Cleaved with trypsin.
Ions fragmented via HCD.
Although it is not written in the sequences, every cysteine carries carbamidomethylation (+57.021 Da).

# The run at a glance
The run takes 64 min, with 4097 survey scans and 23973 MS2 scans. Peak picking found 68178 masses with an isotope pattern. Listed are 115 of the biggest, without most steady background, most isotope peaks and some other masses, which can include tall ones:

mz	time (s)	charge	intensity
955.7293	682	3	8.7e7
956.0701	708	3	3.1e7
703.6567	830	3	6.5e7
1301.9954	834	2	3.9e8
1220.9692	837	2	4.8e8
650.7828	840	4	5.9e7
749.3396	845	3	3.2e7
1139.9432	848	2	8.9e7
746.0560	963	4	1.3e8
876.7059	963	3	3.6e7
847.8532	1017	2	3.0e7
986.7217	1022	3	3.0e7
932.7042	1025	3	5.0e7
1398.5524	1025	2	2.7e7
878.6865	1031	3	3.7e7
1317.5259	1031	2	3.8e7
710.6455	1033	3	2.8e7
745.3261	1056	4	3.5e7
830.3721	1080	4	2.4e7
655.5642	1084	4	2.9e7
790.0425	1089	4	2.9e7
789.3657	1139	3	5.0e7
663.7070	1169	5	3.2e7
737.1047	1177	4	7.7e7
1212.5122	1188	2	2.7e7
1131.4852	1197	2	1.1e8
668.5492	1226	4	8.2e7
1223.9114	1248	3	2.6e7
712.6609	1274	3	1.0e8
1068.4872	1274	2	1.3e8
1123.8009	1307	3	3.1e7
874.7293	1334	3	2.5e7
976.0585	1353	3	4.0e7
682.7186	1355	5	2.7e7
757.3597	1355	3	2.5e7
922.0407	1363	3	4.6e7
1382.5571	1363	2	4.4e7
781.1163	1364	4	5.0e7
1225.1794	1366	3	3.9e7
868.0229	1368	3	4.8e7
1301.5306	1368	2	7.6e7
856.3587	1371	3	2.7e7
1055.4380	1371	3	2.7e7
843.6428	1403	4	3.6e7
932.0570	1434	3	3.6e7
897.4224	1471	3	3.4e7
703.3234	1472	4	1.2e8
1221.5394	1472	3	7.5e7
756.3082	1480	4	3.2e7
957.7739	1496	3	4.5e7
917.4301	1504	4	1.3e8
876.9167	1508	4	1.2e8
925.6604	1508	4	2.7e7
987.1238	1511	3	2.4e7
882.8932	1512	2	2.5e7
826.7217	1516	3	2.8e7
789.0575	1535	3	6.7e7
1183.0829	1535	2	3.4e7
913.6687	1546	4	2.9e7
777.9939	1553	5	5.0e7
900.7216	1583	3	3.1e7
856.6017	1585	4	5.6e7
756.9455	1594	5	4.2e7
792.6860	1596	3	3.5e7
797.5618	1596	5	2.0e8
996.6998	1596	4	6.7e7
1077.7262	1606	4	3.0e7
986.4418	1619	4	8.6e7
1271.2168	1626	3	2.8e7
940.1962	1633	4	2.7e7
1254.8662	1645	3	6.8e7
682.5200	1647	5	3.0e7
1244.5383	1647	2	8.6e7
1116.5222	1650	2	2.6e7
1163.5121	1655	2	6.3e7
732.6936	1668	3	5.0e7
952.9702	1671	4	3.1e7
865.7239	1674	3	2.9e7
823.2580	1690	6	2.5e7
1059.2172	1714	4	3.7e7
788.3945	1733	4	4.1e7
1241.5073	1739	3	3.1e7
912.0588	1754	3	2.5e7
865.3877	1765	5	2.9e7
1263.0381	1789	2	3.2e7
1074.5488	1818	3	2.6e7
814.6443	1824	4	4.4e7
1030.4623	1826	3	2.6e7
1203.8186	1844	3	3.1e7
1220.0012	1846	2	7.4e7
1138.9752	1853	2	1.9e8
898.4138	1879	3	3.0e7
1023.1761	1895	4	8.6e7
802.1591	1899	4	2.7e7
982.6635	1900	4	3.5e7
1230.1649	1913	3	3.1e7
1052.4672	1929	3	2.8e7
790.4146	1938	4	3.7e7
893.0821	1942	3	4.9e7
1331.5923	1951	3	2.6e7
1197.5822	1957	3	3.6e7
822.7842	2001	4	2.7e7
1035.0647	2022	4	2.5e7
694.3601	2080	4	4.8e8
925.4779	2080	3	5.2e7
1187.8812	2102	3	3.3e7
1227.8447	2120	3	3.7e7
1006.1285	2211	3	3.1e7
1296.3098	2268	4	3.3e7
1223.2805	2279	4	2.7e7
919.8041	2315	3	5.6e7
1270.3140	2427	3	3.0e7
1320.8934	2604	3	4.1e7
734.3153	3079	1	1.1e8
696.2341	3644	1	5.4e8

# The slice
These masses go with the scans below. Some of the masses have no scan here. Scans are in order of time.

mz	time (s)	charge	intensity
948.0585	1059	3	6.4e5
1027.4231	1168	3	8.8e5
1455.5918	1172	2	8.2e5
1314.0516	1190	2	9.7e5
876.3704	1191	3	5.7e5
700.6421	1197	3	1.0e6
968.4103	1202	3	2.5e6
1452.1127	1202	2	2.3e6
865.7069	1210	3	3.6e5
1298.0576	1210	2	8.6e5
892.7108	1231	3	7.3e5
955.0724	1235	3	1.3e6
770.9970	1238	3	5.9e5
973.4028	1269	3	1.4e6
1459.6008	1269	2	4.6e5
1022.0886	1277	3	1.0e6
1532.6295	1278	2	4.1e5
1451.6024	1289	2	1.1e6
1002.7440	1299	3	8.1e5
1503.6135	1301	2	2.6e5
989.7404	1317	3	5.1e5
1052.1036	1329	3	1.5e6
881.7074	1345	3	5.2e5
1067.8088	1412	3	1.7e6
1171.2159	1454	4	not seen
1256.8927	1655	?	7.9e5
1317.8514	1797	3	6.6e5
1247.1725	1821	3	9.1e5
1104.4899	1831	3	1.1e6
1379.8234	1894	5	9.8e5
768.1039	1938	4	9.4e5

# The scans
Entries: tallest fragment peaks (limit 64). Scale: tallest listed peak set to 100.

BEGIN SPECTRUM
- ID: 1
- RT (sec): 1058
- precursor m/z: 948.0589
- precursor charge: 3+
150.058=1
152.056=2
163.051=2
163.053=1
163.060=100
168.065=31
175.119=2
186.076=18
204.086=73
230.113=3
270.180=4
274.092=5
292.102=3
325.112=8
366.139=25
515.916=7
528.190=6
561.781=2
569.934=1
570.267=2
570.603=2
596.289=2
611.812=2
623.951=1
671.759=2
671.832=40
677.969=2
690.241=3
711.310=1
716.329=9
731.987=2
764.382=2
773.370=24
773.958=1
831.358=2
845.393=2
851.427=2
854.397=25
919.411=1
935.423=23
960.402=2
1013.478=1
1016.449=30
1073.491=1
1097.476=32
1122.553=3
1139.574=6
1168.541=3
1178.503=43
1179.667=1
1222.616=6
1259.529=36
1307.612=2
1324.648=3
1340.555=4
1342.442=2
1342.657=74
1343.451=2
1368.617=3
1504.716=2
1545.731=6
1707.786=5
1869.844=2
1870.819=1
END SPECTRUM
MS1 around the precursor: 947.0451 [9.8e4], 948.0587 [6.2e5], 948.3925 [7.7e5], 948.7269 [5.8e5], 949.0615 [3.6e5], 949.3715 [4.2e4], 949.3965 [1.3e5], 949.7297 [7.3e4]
Sequence: LGVIEDHSNR carrying about 1703 Da of N-glycan of unsettled composition
Confidence: fairly high, 90%
Marked peaks: 168.065 HexNAc-2H2O, 175.119 y1, 186.076 HexNAc-H2O, 204.086 HexNAc, 270.180 b3, 366.139 HexHexNAc, 515.916 Y2+++, 528.190 Hex2HexNAc, 569.934 Y3+++, 570.267 Y3+++ isotope, 570.603 Y3+++ 2nd isotope, 623.951 Y4+++, 671.832 Y1++, 677.969 Y5+++, 764.382 b7, 773.370 Y2++, 851.427 b8, 854.397 Y3++, 935.423 Y4++, 1016.449 Y5++, 1139.574 Y0, 1342.657 Y1, 1545.731 Y2, 1707.786 Y3, 1869.844 Y4

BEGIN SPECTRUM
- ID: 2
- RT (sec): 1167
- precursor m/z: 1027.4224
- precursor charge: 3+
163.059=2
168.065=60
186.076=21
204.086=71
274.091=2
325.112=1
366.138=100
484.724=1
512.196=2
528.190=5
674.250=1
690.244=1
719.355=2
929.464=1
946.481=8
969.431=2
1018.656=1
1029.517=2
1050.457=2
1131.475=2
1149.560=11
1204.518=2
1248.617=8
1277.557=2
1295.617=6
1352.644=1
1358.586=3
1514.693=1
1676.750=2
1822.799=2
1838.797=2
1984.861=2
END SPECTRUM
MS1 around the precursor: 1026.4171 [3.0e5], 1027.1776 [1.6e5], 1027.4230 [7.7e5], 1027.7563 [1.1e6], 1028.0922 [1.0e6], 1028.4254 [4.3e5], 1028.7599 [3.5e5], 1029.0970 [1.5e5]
Sequence: unidentified

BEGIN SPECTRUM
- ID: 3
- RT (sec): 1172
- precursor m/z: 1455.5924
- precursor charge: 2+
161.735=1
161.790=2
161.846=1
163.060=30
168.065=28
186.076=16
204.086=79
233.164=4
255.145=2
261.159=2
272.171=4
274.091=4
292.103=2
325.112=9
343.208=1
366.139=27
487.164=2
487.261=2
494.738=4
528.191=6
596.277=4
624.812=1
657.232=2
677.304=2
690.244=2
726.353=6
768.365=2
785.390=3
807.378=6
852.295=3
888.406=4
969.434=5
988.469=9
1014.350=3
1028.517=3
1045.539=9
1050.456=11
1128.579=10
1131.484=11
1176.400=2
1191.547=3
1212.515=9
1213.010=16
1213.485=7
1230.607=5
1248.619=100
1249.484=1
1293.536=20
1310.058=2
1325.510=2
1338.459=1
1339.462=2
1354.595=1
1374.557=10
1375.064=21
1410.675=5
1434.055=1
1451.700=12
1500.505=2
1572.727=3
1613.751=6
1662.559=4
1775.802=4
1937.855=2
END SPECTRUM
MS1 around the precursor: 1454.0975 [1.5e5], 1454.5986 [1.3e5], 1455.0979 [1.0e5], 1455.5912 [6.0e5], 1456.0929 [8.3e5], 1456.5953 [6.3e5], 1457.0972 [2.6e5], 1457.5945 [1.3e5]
Sequence: FLPSNGSAPR carrying about 1865 Da of N-glycan of unsettled composition
Confidence: fairly high, 90%
Marked peaks: 168.065 HexNAc-2H2O, 186.076 HexNAc-H2O, 204.086 HexNAc, 233.164 a2, 255.145 y2-NH3, 261.159 b2, 272.171 y2, 343.208 y3, 366.139 HexHexNAc, 487.261 y5, 528.191 Hex2HexNAc, 624.812 Y1++, 726.353 Y2++, 768.365 y8-NH3, 785.390 y8, 807.378 Y3++, 888.406 Y4++, 969.434 Y5++, 1045.539 Y0, 1248.619 Y1, 1451.700 Y2, 1613.751 Y3, 1775.802 Y4, 1937.855 Y5

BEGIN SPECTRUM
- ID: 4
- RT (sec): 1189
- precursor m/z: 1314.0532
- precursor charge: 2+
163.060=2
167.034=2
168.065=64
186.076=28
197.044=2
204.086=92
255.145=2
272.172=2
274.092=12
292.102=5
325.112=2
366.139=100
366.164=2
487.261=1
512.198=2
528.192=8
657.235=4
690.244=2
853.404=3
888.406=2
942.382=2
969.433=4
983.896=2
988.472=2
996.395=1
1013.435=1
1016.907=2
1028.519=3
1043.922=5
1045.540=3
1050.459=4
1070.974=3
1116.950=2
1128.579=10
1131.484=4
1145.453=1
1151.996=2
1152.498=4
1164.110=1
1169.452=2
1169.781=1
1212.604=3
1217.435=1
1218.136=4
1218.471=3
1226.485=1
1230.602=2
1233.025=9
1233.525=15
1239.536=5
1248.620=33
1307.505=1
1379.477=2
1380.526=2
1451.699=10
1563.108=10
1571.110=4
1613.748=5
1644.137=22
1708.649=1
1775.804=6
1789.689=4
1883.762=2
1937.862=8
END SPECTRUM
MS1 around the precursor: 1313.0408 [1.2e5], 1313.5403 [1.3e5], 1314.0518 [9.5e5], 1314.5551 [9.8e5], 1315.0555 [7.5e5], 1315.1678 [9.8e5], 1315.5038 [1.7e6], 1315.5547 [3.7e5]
Sequence: FLPSNGSAPR carrying about 1582 Da of N-glycan of unsettled composition
Confidence: fairly high, 90%
Marked peaks: 168.065 HexNAc-2H2O, 186.076 HexNAc-H2O, 204.086 HexNAc, 255.145 y2-NH3, 272.172 y2, 366.139 HexHexNAc, 487.261 y5, 528.192 Hex2HexNAc, 853.404 b9-H2O, 888.406 Y4++, 969.433 Y5++, 1045.540 Y0, 1248.620 Y1, 1451.699 Y2, 1613.748 Y3, 1775.804 Y4, 1937.862 Y5

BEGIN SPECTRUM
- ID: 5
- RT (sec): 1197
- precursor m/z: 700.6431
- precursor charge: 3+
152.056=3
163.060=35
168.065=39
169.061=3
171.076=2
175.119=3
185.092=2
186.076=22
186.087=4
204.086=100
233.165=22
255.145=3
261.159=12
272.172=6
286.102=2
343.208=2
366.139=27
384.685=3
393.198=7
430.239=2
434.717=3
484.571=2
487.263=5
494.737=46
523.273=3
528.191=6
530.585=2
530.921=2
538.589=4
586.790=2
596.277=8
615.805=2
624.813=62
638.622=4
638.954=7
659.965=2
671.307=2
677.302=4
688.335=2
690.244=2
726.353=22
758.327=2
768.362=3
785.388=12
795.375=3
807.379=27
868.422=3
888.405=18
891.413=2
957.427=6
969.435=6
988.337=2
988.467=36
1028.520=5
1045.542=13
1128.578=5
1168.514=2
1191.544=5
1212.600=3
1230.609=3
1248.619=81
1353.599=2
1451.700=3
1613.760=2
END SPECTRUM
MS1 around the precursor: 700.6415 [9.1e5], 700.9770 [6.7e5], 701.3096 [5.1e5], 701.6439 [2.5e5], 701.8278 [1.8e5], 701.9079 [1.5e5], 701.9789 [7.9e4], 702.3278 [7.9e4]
Sequence: FLPSN(HexNAc2Hex4)GSAPR
Confidence: fairly high, 90%
Marked peaks: 168.065 HexNAc-2H2O, 175.119 y1, 185.092 internal-PS, 186.076 HexNAc-H2O, 204.086 HexNAc, 233.165 a2, 255.145 y2-NH3, 261.159 b2, 272.172 y2, 343.208 y3, 366.139 HexHexNAc, 384.685 y8-NH3++, 393.198 y8++, 430.239 y4, 484.571 Y2+++, 487.263 y5, 523.273 Y0++, 528.191 Hex2HexNAc, 538.589 Y3+++, 624.813 Y1++, 671.307 y7-NH3, 688.335 y7, 726.353 Y2++, 768.362 y8-NH3, 785.388 y8, 807.379 Y3++, 888.405 Y4++, 969.435 Y5++, 1045.542 Y0, 1248.619 Y1, 1451.700 Y2, 1613.760 Y3

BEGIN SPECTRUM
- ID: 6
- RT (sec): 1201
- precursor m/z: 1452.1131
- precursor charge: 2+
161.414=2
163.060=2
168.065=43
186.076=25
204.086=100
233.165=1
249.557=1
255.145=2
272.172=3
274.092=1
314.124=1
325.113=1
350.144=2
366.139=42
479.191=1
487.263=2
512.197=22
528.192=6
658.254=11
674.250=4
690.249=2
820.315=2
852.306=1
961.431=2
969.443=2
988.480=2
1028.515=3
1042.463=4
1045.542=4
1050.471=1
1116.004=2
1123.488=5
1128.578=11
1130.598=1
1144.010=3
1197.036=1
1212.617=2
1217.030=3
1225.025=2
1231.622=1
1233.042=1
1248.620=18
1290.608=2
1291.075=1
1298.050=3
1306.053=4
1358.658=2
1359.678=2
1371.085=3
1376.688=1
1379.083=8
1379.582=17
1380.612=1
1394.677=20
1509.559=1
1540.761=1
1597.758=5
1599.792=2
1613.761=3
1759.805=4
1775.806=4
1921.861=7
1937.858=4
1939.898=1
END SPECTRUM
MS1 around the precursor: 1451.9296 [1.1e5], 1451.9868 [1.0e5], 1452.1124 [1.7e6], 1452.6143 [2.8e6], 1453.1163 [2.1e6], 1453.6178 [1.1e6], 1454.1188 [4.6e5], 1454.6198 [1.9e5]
Sequence: FLPSNGSAPR, glycosylated (about 1858 Da of glycan, composition uncertain)
Confidence: fairly high, 90%
Marked peaks: 168.065 HexNAc-2H2O, 186.076 HexNAc-H2O, 204.086 HexNAc, 233.165 a2, 255.145 y2-NH3, 272.172 y2, 366.139 HexHexNAc, 487.263 y5, 512.197 HexHexNAcFuc, 528.192 Hex2HexNAc, 969.443 Y5++, 1045.542 Y0, 1248.620 Y1, 1394.677 Y1+Fuc, 1597.758 Y2+Fuc, 1613.761 Y3, 1775.806 Y4, 1937.858 Y5

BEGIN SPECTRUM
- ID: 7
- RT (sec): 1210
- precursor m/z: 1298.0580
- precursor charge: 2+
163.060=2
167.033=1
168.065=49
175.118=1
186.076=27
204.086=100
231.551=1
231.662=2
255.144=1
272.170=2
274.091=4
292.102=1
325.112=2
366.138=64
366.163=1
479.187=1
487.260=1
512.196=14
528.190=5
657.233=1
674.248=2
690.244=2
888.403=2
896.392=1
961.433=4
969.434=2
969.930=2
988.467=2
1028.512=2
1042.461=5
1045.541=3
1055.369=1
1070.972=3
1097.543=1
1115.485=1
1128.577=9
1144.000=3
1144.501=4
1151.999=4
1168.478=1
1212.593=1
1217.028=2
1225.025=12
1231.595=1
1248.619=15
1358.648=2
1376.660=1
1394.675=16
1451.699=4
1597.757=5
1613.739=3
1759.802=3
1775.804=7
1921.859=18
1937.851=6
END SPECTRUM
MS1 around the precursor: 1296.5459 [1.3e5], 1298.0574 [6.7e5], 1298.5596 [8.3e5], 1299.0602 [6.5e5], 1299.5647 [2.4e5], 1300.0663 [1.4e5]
Sequence: FLPSNGSAPR, glycosylated (about 1550 Da of glycan, composition uncertain)
Confidence: fairly high, 90%
Marked peaks: 168.065 HexNAc-2H2O, 175.118 y1, 186.076 HexNAc-H2O, 204.086 HexNAc, 255.144 y2-NH3, 272.170 y2, 366.138 HexHexNAc, 487.260 y5, 512.196 HexHexNAcFuc, 528.190 Hex2HexNAc, 888.403 Y4++, 969.434 Y5++, 969.930 Y5++ isotope, 1045.541 Y0, 1248.619 Y1, 1394.675 Y1+Fuc, 1451.699 Y2, 1597.757 Y2+Fuc, 1613.739 Y3, 1775.804 Y4, 1937.851 Y5

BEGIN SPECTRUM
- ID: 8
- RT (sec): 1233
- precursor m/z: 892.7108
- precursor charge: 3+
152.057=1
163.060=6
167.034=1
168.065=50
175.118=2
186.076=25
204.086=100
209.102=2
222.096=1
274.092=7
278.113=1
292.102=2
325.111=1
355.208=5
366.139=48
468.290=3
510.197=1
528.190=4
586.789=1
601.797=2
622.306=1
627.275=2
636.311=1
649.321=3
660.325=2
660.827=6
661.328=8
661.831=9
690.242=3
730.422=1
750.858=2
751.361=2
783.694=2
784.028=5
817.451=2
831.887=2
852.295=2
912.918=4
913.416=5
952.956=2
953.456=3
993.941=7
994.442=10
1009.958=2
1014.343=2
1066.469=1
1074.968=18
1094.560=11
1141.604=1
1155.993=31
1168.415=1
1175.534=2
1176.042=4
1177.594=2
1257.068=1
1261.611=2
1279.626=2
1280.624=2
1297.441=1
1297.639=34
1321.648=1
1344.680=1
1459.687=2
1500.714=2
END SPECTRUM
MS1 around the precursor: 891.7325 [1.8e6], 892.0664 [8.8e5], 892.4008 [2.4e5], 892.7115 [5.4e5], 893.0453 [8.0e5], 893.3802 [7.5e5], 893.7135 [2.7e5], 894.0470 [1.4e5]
Sequence: NYSYVIHAK carrying about 1582 Da of N-glycan of unsettled composition
Confidence: fairly high, 90%
Marked peaks: 168.065 HexNAc-2H2O, 186.076 HexNAc-H2O, 204.086 HexNAc, 209.102 internal-HA, 278.113 b2, 355.208 y3, 366.139 HexHexNAc, 468.290 y4, 510.197 b4-H2O, 528.190 Hex2HexNAc, 627.275 b5, 649.321 Y1++, 730.422 y6, 750.858 Y2++, 751.361 Y2++ isotope, 817.451 y7, 831.887 Y3++, 912.918 Y4++, 913.416 Y4++ isotope, 993.941 Y5++, 994.442 Y5++ isotope, 1094.560 Y0, 1297.639 Y1, 1500.714 Y2

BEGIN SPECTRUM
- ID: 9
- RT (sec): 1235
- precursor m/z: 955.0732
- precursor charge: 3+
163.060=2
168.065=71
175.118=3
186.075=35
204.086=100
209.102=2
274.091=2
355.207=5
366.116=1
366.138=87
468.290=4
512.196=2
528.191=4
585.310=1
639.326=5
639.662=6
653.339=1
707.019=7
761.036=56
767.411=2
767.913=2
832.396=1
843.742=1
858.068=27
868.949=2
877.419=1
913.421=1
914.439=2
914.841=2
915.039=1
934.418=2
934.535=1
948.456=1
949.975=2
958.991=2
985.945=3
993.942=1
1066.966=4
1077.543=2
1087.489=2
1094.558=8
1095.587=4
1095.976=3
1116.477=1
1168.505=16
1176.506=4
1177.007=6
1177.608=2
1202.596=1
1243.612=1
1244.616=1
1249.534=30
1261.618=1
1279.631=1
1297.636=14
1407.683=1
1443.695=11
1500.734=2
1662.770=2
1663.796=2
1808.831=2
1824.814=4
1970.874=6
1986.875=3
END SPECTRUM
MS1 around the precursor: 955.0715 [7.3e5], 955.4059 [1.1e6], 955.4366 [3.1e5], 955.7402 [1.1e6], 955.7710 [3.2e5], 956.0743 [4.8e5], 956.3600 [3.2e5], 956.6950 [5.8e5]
Sequence: N(HexNAc4Hex5Fuc1)YSYVIHAK
Confidence: fairly high, 90%
Marked peaks: 168.065 HexNAc-2H2O, 186.075 HexNAc-H2O, 204.086 HexNAc, 209.102 internal-HA, 355.207 y3, 366.138 HexHexNAc, 468.290 y4, 512.196 HexHexNAcFuc, 528.191 Hex2HexNAc, 877.419 b7, 948.456 b8, 993.942 Y5++, 1094.558 Y0, 1297.636 Y1, 1443.695 Y1+Fuc, 1500.734 Y2, 1662.770 Y3, 1824.814 Y4, 1986.875 Y5

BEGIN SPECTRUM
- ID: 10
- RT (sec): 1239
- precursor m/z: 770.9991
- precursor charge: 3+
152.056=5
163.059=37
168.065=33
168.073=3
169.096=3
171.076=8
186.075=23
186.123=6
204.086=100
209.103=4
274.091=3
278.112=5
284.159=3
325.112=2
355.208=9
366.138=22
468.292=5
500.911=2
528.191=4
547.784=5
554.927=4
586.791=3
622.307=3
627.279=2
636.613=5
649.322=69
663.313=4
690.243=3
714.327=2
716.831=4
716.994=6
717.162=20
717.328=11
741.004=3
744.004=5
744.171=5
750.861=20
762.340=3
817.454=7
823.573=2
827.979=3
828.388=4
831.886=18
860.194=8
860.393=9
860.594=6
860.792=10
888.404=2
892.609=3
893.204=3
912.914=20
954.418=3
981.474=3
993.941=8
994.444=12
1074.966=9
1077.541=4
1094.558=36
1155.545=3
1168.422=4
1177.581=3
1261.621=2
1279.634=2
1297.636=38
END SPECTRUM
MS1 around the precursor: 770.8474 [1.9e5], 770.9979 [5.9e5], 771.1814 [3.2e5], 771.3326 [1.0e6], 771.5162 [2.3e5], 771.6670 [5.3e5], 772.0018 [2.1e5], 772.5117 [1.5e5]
Sequence: N(HexNAc2Hex5)YSYVIHAK
Confidence: fairly high, 90%
Marked peaks: 168.065 HexNAc-2H2O, 186.075 HexNAc-H2O, 204.086 HexNAc, 209.103 internal-HA, 278.112 b2, 355.208 y3, 366.138 HexHexNAc, 468.292 y4, 500.911 Y2+++, 528.191 Hex2HexNAc, 547.784 Y0++, 554.927 Y3+++, 627.279 b5, 649.322 Y1++, 750.861 Y2++, 817.454 y7, 831.886 Y3++, 860.393 b7-NH3, 912.914 Y4++, 993.941 Y5++, 994.444 Y5++ isotope, 1094.558 Y0, 1297.636 Y1

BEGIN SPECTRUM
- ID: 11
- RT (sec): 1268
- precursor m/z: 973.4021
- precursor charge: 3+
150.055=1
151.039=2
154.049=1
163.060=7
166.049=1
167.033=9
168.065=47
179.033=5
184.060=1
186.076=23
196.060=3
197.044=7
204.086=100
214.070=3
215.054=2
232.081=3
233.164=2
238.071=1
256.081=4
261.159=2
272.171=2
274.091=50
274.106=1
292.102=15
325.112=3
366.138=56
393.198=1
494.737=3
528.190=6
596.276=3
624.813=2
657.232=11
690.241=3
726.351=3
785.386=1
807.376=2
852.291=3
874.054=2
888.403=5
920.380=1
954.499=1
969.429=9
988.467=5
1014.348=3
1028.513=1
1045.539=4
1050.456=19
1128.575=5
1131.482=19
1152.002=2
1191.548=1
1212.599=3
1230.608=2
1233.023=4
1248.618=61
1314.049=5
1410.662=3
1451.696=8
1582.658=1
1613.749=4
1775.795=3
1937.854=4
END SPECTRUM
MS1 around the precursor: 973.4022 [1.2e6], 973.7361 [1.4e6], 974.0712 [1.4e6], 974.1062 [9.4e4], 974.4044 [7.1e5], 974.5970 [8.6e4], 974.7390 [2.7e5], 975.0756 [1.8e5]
Sequence: FLPSN(HexNAc3Hex6NeuAc1)GSAPR
Confidence: fairly high, 90%
Marked peaks: 168.065 HexNAc-2H2O, 186.076 HexNAc-H2O, 204.086 HexNAc, 233.164 a2, 261.159 b2, 272.171 y2, 274.091 NeuAc-H2O, 292.102 NeuAc, 366.138 HexHexNAc, 393.198 y8++, 528.190 Hex2HexNAc, 624.813 Y1++, 657.232 HexHexNAcNeuAc, 726.351 Y2++, 785.386 y8, 807.376 Y3++, 888.403 Y4++, 969.429 Y5++, 1045.539 Y0, 1248.618 Y1, 1451.696 Y2, 1613.749 Y3, 1775.795 Y4, 1937.854 Y5

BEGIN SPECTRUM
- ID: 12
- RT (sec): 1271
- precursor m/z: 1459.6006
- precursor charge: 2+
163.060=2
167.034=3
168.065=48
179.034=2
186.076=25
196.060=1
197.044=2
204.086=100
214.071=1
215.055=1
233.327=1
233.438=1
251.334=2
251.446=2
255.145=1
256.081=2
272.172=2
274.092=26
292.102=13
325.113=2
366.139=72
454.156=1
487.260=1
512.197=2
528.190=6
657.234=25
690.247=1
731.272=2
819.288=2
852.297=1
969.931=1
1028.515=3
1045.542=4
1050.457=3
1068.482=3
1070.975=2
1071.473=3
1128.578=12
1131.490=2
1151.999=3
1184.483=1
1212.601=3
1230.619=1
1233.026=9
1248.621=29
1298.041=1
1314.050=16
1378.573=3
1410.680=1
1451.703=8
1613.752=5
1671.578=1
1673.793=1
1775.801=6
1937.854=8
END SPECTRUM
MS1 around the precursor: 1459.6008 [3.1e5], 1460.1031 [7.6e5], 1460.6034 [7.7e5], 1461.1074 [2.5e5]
Sequence: FLPSNGSAPR carrying about 1873 Da of N-glycan of unsettled composition
Confidence: fairly high, 90%
Marked peaks: 168.065 HexNAc-2H2O, 186.076 HexNAc-H2O, 204.086 HexNAc, 255.145 y2-NH3, 272.172 y2, 274.092 NeuAc-H2O, 292.102 NeuAc, 366.139 HexHexNAc, 487.260 y5, 528.190 Hex2HexNAc, 657.234 HexHexNAcNeuAc, 1045.542 Y0, 1248.621 Y1, 1451.703 Y2, 1613.752 Y3, 1775.801 Y4, 1937.854 Y5

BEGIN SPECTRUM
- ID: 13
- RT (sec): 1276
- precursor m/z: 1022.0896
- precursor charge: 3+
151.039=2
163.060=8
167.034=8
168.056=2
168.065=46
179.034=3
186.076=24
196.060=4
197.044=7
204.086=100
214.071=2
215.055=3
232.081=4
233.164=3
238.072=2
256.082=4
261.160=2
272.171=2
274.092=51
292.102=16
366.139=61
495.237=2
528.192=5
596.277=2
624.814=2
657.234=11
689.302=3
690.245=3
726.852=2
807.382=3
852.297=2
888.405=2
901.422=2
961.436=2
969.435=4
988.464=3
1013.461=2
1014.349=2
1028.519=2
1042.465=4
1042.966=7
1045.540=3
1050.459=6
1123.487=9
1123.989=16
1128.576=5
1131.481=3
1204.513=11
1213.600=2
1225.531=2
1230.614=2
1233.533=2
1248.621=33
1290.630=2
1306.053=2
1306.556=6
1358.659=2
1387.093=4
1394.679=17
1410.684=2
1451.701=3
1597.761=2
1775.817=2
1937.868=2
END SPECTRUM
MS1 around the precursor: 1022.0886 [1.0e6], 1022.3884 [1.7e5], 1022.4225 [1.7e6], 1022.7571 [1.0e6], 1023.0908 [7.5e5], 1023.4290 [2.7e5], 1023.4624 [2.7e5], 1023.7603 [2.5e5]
Sequence: FLPSN(HexNAc3Hex6Fuc1NeuAc1)GSAPR
Confidence: fairly high, 90%
Marked peaks: 168.065 HexNAc-2H2O, 186.076 HexNAc-H2O, 204.086 HexNAc, 233.164 a2, 261.160 b2, 272.171 y2, 274.092 NeuAc-H2O, 292.102 NeuAc, 366.139 HexHexNAc, 528.192 Hex2HexNAc, 624.814 Y1++, 657.234 HexHexNAcNeuAc, 807.382 Y3++, 888.405 Y4++, 969.435 Y5++, 1045.540 Y0, 1248.621 Y1, 1394.679 Y1+Fuc, 1451.701 Y2, 1597.761 Y2+Fuc, 1775.817 Y4, 1937.868 Y5

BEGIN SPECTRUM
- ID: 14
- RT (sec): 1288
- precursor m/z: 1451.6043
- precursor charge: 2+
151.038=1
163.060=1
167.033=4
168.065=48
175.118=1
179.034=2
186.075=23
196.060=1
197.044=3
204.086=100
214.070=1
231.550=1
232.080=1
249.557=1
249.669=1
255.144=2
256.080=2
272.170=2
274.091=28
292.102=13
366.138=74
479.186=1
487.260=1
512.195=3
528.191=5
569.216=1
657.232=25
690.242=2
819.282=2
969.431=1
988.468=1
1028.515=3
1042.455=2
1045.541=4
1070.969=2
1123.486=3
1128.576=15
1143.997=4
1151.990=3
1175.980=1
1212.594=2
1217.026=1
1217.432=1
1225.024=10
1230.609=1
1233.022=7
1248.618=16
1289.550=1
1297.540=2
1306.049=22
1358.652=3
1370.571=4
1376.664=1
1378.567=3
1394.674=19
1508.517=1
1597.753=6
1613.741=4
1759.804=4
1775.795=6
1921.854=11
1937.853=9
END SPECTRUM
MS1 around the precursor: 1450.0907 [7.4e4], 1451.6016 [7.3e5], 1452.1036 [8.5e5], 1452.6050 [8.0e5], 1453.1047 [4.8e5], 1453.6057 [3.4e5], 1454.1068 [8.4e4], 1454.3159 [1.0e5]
Sequence: FLPSN(HexNAc3Hex5Fuc1NeuAc1)GSAPR
Confidence: fairly high, 90%
Marked peaks: 168.065 HexNAc-2H2O, 175.118 y1, 186.075 HexNAc-H2O, 204.086 HexNAc, 255.144 y2-NH3, 272.170 y2, 274.091 NeuAc-H2O, 292.102 NeuAc, 366.138 HexHexNAc, 487.260 y5, 512.195 HexHexNAcFuc, 528.191 Hex2HexNAc, 657.232 HexHexNAcNeuAc, 969.431 Y5++, 1045.541 Y0, 1248.618 Y1, 1394.674 Y1+Fuc, 1597.753 Y2+Fuc, 1613.741 Y3, 1775.795 Y4, 1937.853 Y5

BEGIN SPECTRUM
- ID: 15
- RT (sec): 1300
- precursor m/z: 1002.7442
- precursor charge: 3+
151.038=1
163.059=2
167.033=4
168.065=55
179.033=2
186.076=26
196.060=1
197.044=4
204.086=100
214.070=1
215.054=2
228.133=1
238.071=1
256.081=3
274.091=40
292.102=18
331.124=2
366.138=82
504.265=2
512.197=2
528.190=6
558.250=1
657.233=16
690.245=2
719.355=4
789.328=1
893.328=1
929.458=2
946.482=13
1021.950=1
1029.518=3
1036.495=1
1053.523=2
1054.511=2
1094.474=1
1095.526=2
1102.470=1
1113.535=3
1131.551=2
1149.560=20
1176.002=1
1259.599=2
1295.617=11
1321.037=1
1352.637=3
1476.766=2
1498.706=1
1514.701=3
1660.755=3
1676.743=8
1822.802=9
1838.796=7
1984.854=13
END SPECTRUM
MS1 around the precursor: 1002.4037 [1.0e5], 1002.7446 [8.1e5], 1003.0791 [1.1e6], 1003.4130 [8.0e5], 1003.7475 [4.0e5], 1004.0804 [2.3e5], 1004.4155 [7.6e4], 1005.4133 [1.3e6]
Sequence: N(HexNAc4Hex5Fuc1NeuAc1)ISQDLEK
Confidence: fairly high, 90%
Marked peaks: 168.065 HexNAc-2H2O, 186.076 HexNAc-H2O, 204.086 HexNAc, 228.133 b2, 274.091 NeuAc-H2O, 292.102 NeuAc, 331.124 internal-SQD, 366.138 HexHexNAc, 504.265 y4, 512.197 HexHexNAcFuc, 528.190 Hex2HexNAc, 558.250 b5, 657.233 HexHexNAcNeuAc, 719.355 y6, 946.482 Y0, 1149.560 Y1, 1295.617 Y1+Fuc, 1352.637 Y2, 1498.706 Y2+Fuc, 1514.701 Y3, 1676.743 Y4, 1838.796 Y5

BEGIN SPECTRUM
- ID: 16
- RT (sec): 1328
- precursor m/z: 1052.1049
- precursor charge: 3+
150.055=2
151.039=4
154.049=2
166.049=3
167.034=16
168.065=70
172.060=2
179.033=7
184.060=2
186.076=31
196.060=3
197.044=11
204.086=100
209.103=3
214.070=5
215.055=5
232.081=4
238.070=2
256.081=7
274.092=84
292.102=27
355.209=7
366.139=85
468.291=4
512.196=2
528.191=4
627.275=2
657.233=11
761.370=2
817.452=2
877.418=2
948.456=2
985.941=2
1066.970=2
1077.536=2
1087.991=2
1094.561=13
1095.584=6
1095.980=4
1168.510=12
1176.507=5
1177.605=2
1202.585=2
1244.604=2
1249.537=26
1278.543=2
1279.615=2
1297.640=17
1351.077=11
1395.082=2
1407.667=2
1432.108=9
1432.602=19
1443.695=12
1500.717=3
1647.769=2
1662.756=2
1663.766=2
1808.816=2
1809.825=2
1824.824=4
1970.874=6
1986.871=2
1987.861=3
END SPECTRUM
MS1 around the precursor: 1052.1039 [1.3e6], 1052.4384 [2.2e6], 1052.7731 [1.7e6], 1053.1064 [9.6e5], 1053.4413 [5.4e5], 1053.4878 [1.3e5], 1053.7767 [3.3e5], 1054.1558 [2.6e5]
Sequence: N(HexNAc4Hex5Fuc1NeuAc1)YSYVIHAK
Confidence: fairly high, 90%
Marked peaks: 168.065 HexNAc-2H2O, 186.076 HexNAc-H2O, 204.086 HexNAc, 209.103 internal-HA, 274.092 NeuAc-H2O, 292.102 NeuAc, 355.209 y3, 366.139 HexHexNAc, 468.291 y4, 512.196 HexHexNAcFuc, 528.191 Hex2HexNAc, 627.275 b5, 657.233 HexHexNAcNeuAc, 817.452 y7, 877.418 b7, 948.456 b8, 1094.561 Y0, 1297.640 Y1, 1443.695 Y1+Fuc, 1500.717 Y2, 1662.756 Y3, 1663.766 Y3 isotope, 1824.824 Y4, 1986.871 Y5, 1987.861 Y5 isotope

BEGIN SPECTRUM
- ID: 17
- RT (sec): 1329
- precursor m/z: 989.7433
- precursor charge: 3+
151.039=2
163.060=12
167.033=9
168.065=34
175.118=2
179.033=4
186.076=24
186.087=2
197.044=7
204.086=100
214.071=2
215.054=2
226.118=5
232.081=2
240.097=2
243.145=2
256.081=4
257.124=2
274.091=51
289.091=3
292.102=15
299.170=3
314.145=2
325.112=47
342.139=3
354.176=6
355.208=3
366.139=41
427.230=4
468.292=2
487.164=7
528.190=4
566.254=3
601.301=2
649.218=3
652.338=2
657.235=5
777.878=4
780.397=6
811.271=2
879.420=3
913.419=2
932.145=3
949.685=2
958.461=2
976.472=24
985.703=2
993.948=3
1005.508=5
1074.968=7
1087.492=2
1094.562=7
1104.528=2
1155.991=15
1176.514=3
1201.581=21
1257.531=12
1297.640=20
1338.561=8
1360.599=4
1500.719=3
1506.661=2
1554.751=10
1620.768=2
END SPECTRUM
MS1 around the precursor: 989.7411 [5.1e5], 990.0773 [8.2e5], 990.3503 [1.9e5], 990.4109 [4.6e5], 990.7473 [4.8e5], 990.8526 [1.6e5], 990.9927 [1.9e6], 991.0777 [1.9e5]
Sequence: N(HexNAc3Hex6NeuAc1)YSYVIHAK
Confidence: fairly high, 90%
Marked peaks: 168.065 HexNAc-2H2O, 186.076 HexNAc-H2O, 204.086 HexNAc, 274.091 NeuAc-H2O, 292.102 NeuAc, 355.208 y3, 366.139 HexHexNAc, 468.292 y4, 528.190 Hex2HexNAc, 657.235 HexHexNAcNeuAc, 993.948 Y5++, 1094.562 Y0, 1297.640 Y1, 1500.719 Y2

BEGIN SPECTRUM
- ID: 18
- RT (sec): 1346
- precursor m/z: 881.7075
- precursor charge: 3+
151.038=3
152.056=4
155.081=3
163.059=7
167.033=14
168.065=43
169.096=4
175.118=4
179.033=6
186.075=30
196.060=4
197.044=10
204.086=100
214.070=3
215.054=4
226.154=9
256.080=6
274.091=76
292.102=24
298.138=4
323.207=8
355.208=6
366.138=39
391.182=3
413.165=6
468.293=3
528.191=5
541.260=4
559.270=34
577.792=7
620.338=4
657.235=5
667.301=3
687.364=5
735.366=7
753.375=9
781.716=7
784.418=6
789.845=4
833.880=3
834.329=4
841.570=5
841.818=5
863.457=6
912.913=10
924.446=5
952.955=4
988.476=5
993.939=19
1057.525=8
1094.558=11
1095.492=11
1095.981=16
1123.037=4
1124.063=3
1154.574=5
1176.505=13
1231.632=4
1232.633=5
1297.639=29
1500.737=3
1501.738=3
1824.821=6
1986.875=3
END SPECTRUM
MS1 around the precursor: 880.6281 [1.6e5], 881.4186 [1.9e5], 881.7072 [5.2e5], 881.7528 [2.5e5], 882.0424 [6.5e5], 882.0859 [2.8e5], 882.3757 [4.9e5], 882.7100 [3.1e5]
Sequence: N(HexNAc3Hex4NeuAc1)YSYVIHAK
Confidence: fairly high, 90%
Marked peaks: 168.065 HexNAc-2H2O, 186.075 HexNAc-H2O, 204.086 HexNAc, 274.091 NeuAc-H2O, 292.102 NeuAc, 355.208 y3, 366.138 HexHexNAc, 468.293 y4, 528.191 Hex2HexNAc, 657.235 HexHexNAcNeuAc, 912.913 Y4++, 993.939 Y5++, 1094.558 Y0, 1297.639 Y1, 1500.737 Y2, 1501.738 Y2 isotope, 1824.821 Y4, 1986.875 Y5

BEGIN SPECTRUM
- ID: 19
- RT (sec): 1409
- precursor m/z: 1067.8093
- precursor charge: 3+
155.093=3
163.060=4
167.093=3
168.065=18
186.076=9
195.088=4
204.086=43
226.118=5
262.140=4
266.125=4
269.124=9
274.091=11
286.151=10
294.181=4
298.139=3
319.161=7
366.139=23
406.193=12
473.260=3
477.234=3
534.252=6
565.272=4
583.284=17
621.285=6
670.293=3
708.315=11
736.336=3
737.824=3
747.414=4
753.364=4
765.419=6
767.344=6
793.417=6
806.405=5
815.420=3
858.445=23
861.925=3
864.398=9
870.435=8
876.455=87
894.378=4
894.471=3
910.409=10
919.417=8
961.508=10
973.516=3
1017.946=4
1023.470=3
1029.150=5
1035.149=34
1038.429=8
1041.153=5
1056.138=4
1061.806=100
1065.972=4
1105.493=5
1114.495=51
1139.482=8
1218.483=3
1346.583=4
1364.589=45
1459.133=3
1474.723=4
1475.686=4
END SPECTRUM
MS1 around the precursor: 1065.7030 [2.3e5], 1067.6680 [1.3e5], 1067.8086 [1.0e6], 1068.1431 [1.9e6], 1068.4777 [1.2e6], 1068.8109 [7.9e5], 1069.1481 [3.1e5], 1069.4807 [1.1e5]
Sequence: ERPAEPLT(ph)PPPSYGHQPQTGSGESSGASGDK
Confidence: fairly high, 90%
Alternatives: ERPAEPLTPPPS(ph)YGHQPQTGSGESSGASGDK (very low, 10%)
Marked peaks for the first candidate: 195.088 y4-NH3++, 226.118 internal-QP, 262.140 y2, 266.125 internal-HQ, 269.124 b2-NH3, 286.151 b2, 298.139 internal-PAE, 319.161 y3, 406.193 y4, 477.234 y5, 534.252 y6, 565.272 b5-H2O, 583.284 b5, 621.285 y7, 670.293 internal-PSYGHQ, 708.315 y8, 737.824 y16-H2O++, 793.417 b7, 806.405 b15-H3PO4++, 870.435 b16-H3PO4++, 876.455 b8-H3PO4, 894.378 y10, 910.409 b16-H2O++, 919.417 b16++, 973.516 b9-H3PO4, 1035.149 precursor-H3PO4+++, 1038.429 y12, 1061.806 precursor-H2O+++, 1065.972 y22++, 1105.493 y23-H2O++, 1114.495 y23++, 1139.482 y13, 1346.583 y15-H2O, 1364.589 y15, 1474.723 b14-H3PO4

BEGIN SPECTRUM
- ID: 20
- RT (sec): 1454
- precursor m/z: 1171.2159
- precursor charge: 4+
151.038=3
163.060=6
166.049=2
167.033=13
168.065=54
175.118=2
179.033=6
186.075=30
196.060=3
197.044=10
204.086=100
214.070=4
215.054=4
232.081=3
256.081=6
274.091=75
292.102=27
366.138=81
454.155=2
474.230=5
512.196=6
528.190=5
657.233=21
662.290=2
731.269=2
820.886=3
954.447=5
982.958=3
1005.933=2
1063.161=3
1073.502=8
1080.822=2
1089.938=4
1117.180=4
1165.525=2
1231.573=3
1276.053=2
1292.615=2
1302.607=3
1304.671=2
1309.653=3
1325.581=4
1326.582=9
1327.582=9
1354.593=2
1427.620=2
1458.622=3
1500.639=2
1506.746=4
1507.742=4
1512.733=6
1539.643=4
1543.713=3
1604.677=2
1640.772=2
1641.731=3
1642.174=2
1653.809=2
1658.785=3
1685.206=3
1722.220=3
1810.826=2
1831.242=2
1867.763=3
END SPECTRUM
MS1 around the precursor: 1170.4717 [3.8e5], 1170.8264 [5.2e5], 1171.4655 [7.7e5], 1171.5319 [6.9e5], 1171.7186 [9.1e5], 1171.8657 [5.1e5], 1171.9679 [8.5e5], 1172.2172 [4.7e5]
Sequence: unknown

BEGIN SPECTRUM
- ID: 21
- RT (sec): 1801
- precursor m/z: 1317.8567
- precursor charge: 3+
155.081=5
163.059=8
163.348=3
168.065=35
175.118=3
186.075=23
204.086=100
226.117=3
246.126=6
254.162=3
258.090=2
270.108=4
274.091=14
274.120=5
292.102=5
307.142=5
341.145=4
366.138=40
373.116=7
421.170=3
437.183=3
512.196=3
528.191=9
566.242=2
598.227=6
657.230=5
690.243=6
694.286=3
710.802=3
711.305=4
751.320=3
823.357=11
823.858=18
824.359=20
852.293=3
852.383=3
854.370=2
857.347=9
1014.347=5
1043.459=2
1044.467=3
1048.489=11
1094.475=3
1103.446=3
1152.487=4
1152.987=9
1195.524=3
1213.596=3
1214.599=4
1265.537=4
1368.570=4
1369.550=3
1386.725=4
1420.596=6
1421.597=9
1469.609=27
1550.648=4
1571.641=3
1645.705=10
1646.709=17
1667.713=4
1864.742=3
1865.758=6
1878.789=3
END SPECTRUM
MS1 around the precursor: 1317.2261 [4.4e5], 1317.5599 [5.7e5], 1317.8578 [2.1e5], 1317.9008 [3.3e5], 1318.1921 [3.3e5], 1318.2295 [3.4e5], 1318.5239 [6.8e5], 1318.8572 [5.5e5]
Sequence: not identified

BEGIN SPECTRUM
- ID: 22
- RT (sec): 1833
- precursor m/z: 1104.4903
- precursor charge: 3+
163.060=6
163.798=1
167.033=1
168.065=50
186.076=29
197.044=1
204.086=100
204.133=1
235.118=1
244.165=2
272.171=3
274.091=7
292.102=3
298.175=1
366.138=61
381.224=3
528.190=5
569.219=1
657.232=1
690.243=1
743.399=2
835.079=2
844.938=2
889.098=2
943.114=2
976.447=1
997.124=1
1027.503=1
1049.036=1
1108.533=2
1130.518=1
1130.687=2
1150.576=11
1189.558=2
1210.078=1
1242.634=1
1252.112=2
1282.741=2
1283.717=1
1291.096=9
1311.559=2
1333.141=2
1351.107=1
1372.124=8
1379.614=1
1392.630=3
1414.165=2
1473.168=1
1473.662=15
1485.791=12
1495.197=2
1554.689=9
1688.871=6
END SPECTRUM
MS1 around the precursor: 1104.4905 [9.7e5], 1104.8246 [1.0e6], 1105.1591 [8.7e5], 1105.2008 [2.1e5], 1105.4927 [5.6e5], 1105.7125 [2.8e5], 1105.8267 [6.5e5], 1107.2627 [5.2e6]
Sequence: AEFNITLIHPK plus an N-glycan near 2029 Da; its composition is open
Confidence: fairly high, 90%
Marked peaks: 168.065 HexNAc-2H2O, 186.076 HexNAc-H2O, 204.086 HexNAc, 235.118 internal-HP, 244.165 y2, 366.138 HexHexNAc, 381.224 y3, 528.190 Hex2HexNAc, 743.399 Y1++, 844.938 Y2++, 1485.791 Y1, 1688.871 Y2

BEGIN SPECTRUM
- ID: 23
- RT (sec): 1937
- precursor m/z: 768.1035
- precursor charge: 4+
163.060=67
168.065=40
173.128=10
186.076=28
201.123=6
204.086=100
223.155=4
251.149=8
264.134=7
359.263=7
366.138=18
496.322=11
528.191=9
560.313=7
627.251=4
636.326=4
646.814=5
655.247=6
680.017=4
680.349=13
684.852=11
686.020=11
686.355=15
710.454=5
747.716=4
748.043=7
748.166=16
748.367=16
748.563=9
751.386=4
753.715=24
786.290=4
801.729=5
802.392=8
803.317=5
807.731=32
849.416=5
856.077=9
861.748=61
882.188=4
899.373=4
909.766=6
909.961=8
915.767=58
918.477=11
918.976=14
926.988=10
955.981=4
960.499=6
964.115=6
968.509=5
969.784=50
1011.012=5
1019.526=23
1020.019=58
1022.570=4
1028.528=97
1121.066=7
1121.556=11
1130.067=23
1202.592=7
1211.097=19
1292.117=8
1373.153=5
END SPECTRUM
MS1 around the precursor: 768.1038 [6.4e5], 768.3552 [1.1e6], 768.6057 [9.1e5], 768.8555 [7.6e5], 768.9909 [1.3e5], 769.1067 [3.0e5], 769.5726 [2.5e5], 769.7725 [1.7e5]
Sequence: QYQDHMIN(HexNAc2Hex5)LTIHLVK
Confidence: fairly high, 90%
Marked peaks: 168.065 HexNAc-2H2O, 186.076 HexNAc-H2O, 204.086 HexNAc, 223.155 internal-IH-CO, 251.149 internal-IH, 264.134 a2, 359.263 y3, 366.138 HexHexNAc, 496.322 y4, 528.191 Hex2HexNAc, 655.247 b5-NH3, 686.020 Y1+++, 686.355 Y1+++ isotope, 710.454 y6, 753.715 Y2+++, 786.290 b6-NH3, 803.317 b6, 807.731 Y3+++, 861.748 Y4+++, 899.373 b7-NH3, 915.767 Y5+++, 926.988 Y0++, 1028.528 Y1++, 1130.067 Y2++, 1211.097 Y3++, 1292.117 Y4++, 1373.153 Y5++

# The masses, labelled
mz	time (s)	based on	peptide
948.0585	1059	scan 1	LGVIEDHSNR carrying about 1703 Da of N-glycan of unsettled composition
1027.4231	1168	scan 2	unassigned
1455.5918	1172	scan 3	FLPSNGSAPR plus an N-glycan near 1865 Da; its composition is open
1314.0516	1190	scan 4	FLPSNGSAPR, glycosylated (about 1582 Da of glycan, composition uncertain)
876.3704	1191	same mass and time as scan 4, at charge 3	FLPSNGSAPR with an N-glycan of about 1582 Da, composition not settled
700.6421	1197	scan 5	FLPSN(HexNAc2Hex4)GSAPR
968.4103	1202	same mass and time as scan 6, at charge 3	FLPSNGSAPR plus an N-glycan near 1858 Da; its composition is open
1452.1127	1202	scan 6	FLPSNGSAPR carrying about 1858 Da of N-glycan of unsettled composition
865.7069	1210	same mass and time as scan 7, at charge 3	FLPSNGSAPR, glycosylated (about 1550 Da of glycan, composition uncertain)
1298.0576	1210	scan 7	FLPSNGSAPR plus an N-glycan near 1550 Da; its composition is open
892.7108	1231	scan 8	NYSYVIHAK, glycosylated (about 1582 Da of glycan, composition uncertain)
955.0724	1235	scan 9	N(HexNAc4Hex5Fuc1)YSYVIHAK
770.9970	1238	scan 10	N(HexNAc2Hex5)YSYVIHAK
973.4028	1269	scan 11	FLPSN(HexNAc3Hex6NeuAc1)GSAPR
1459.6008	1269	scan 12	FLPSNGSAPR, glycosylated (about 1873 Da of glycan, composition uncertain)
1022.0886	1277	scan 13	FLPSN(HexNAc3Hex6Fuc1NeuAc1)GSAPR
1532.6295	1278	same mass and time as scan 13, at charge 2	FLPSN(HexNAc3Hex6Fuc1NeuAc1)GSAPR
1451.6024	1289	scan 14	FLPSN(HexNAc3Hex5Fuc1NeuAc1)GSAPR
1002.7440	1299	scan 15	N(HexNAc4Hex5Fuc1NeuAc1)ISQDLEK
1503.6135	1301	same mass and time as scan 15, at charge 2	N(HexNAc4Hex5Fuc1NeuAc1)ISQDLEK
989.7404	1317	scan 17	N(HexNAc3Hex6NeuAc1)YSYVIHAK
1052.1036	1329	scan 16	N(HexNAc4Hex5Fuc1NeuAc1)YSYVIHAK
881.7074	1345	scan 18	N(HexNAc3Hex4NeuAc1)YSYVIHAK
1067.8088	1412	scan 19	ERPAEPLT(ph)PPPSYGHQPQTGSGESSGASGDK (site uncertain)
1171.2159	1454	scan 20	unassigned
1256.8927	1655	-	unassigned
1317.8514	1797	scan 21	unassigned
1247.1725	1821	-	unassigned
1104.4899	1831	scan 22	AEFNITLIHPK carrying about 2029 Da of N-glycan of unsettled composition
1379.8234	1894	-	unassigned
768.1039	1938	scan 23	QYQDHMIN(HexNAc2Hex5)LTIHLVK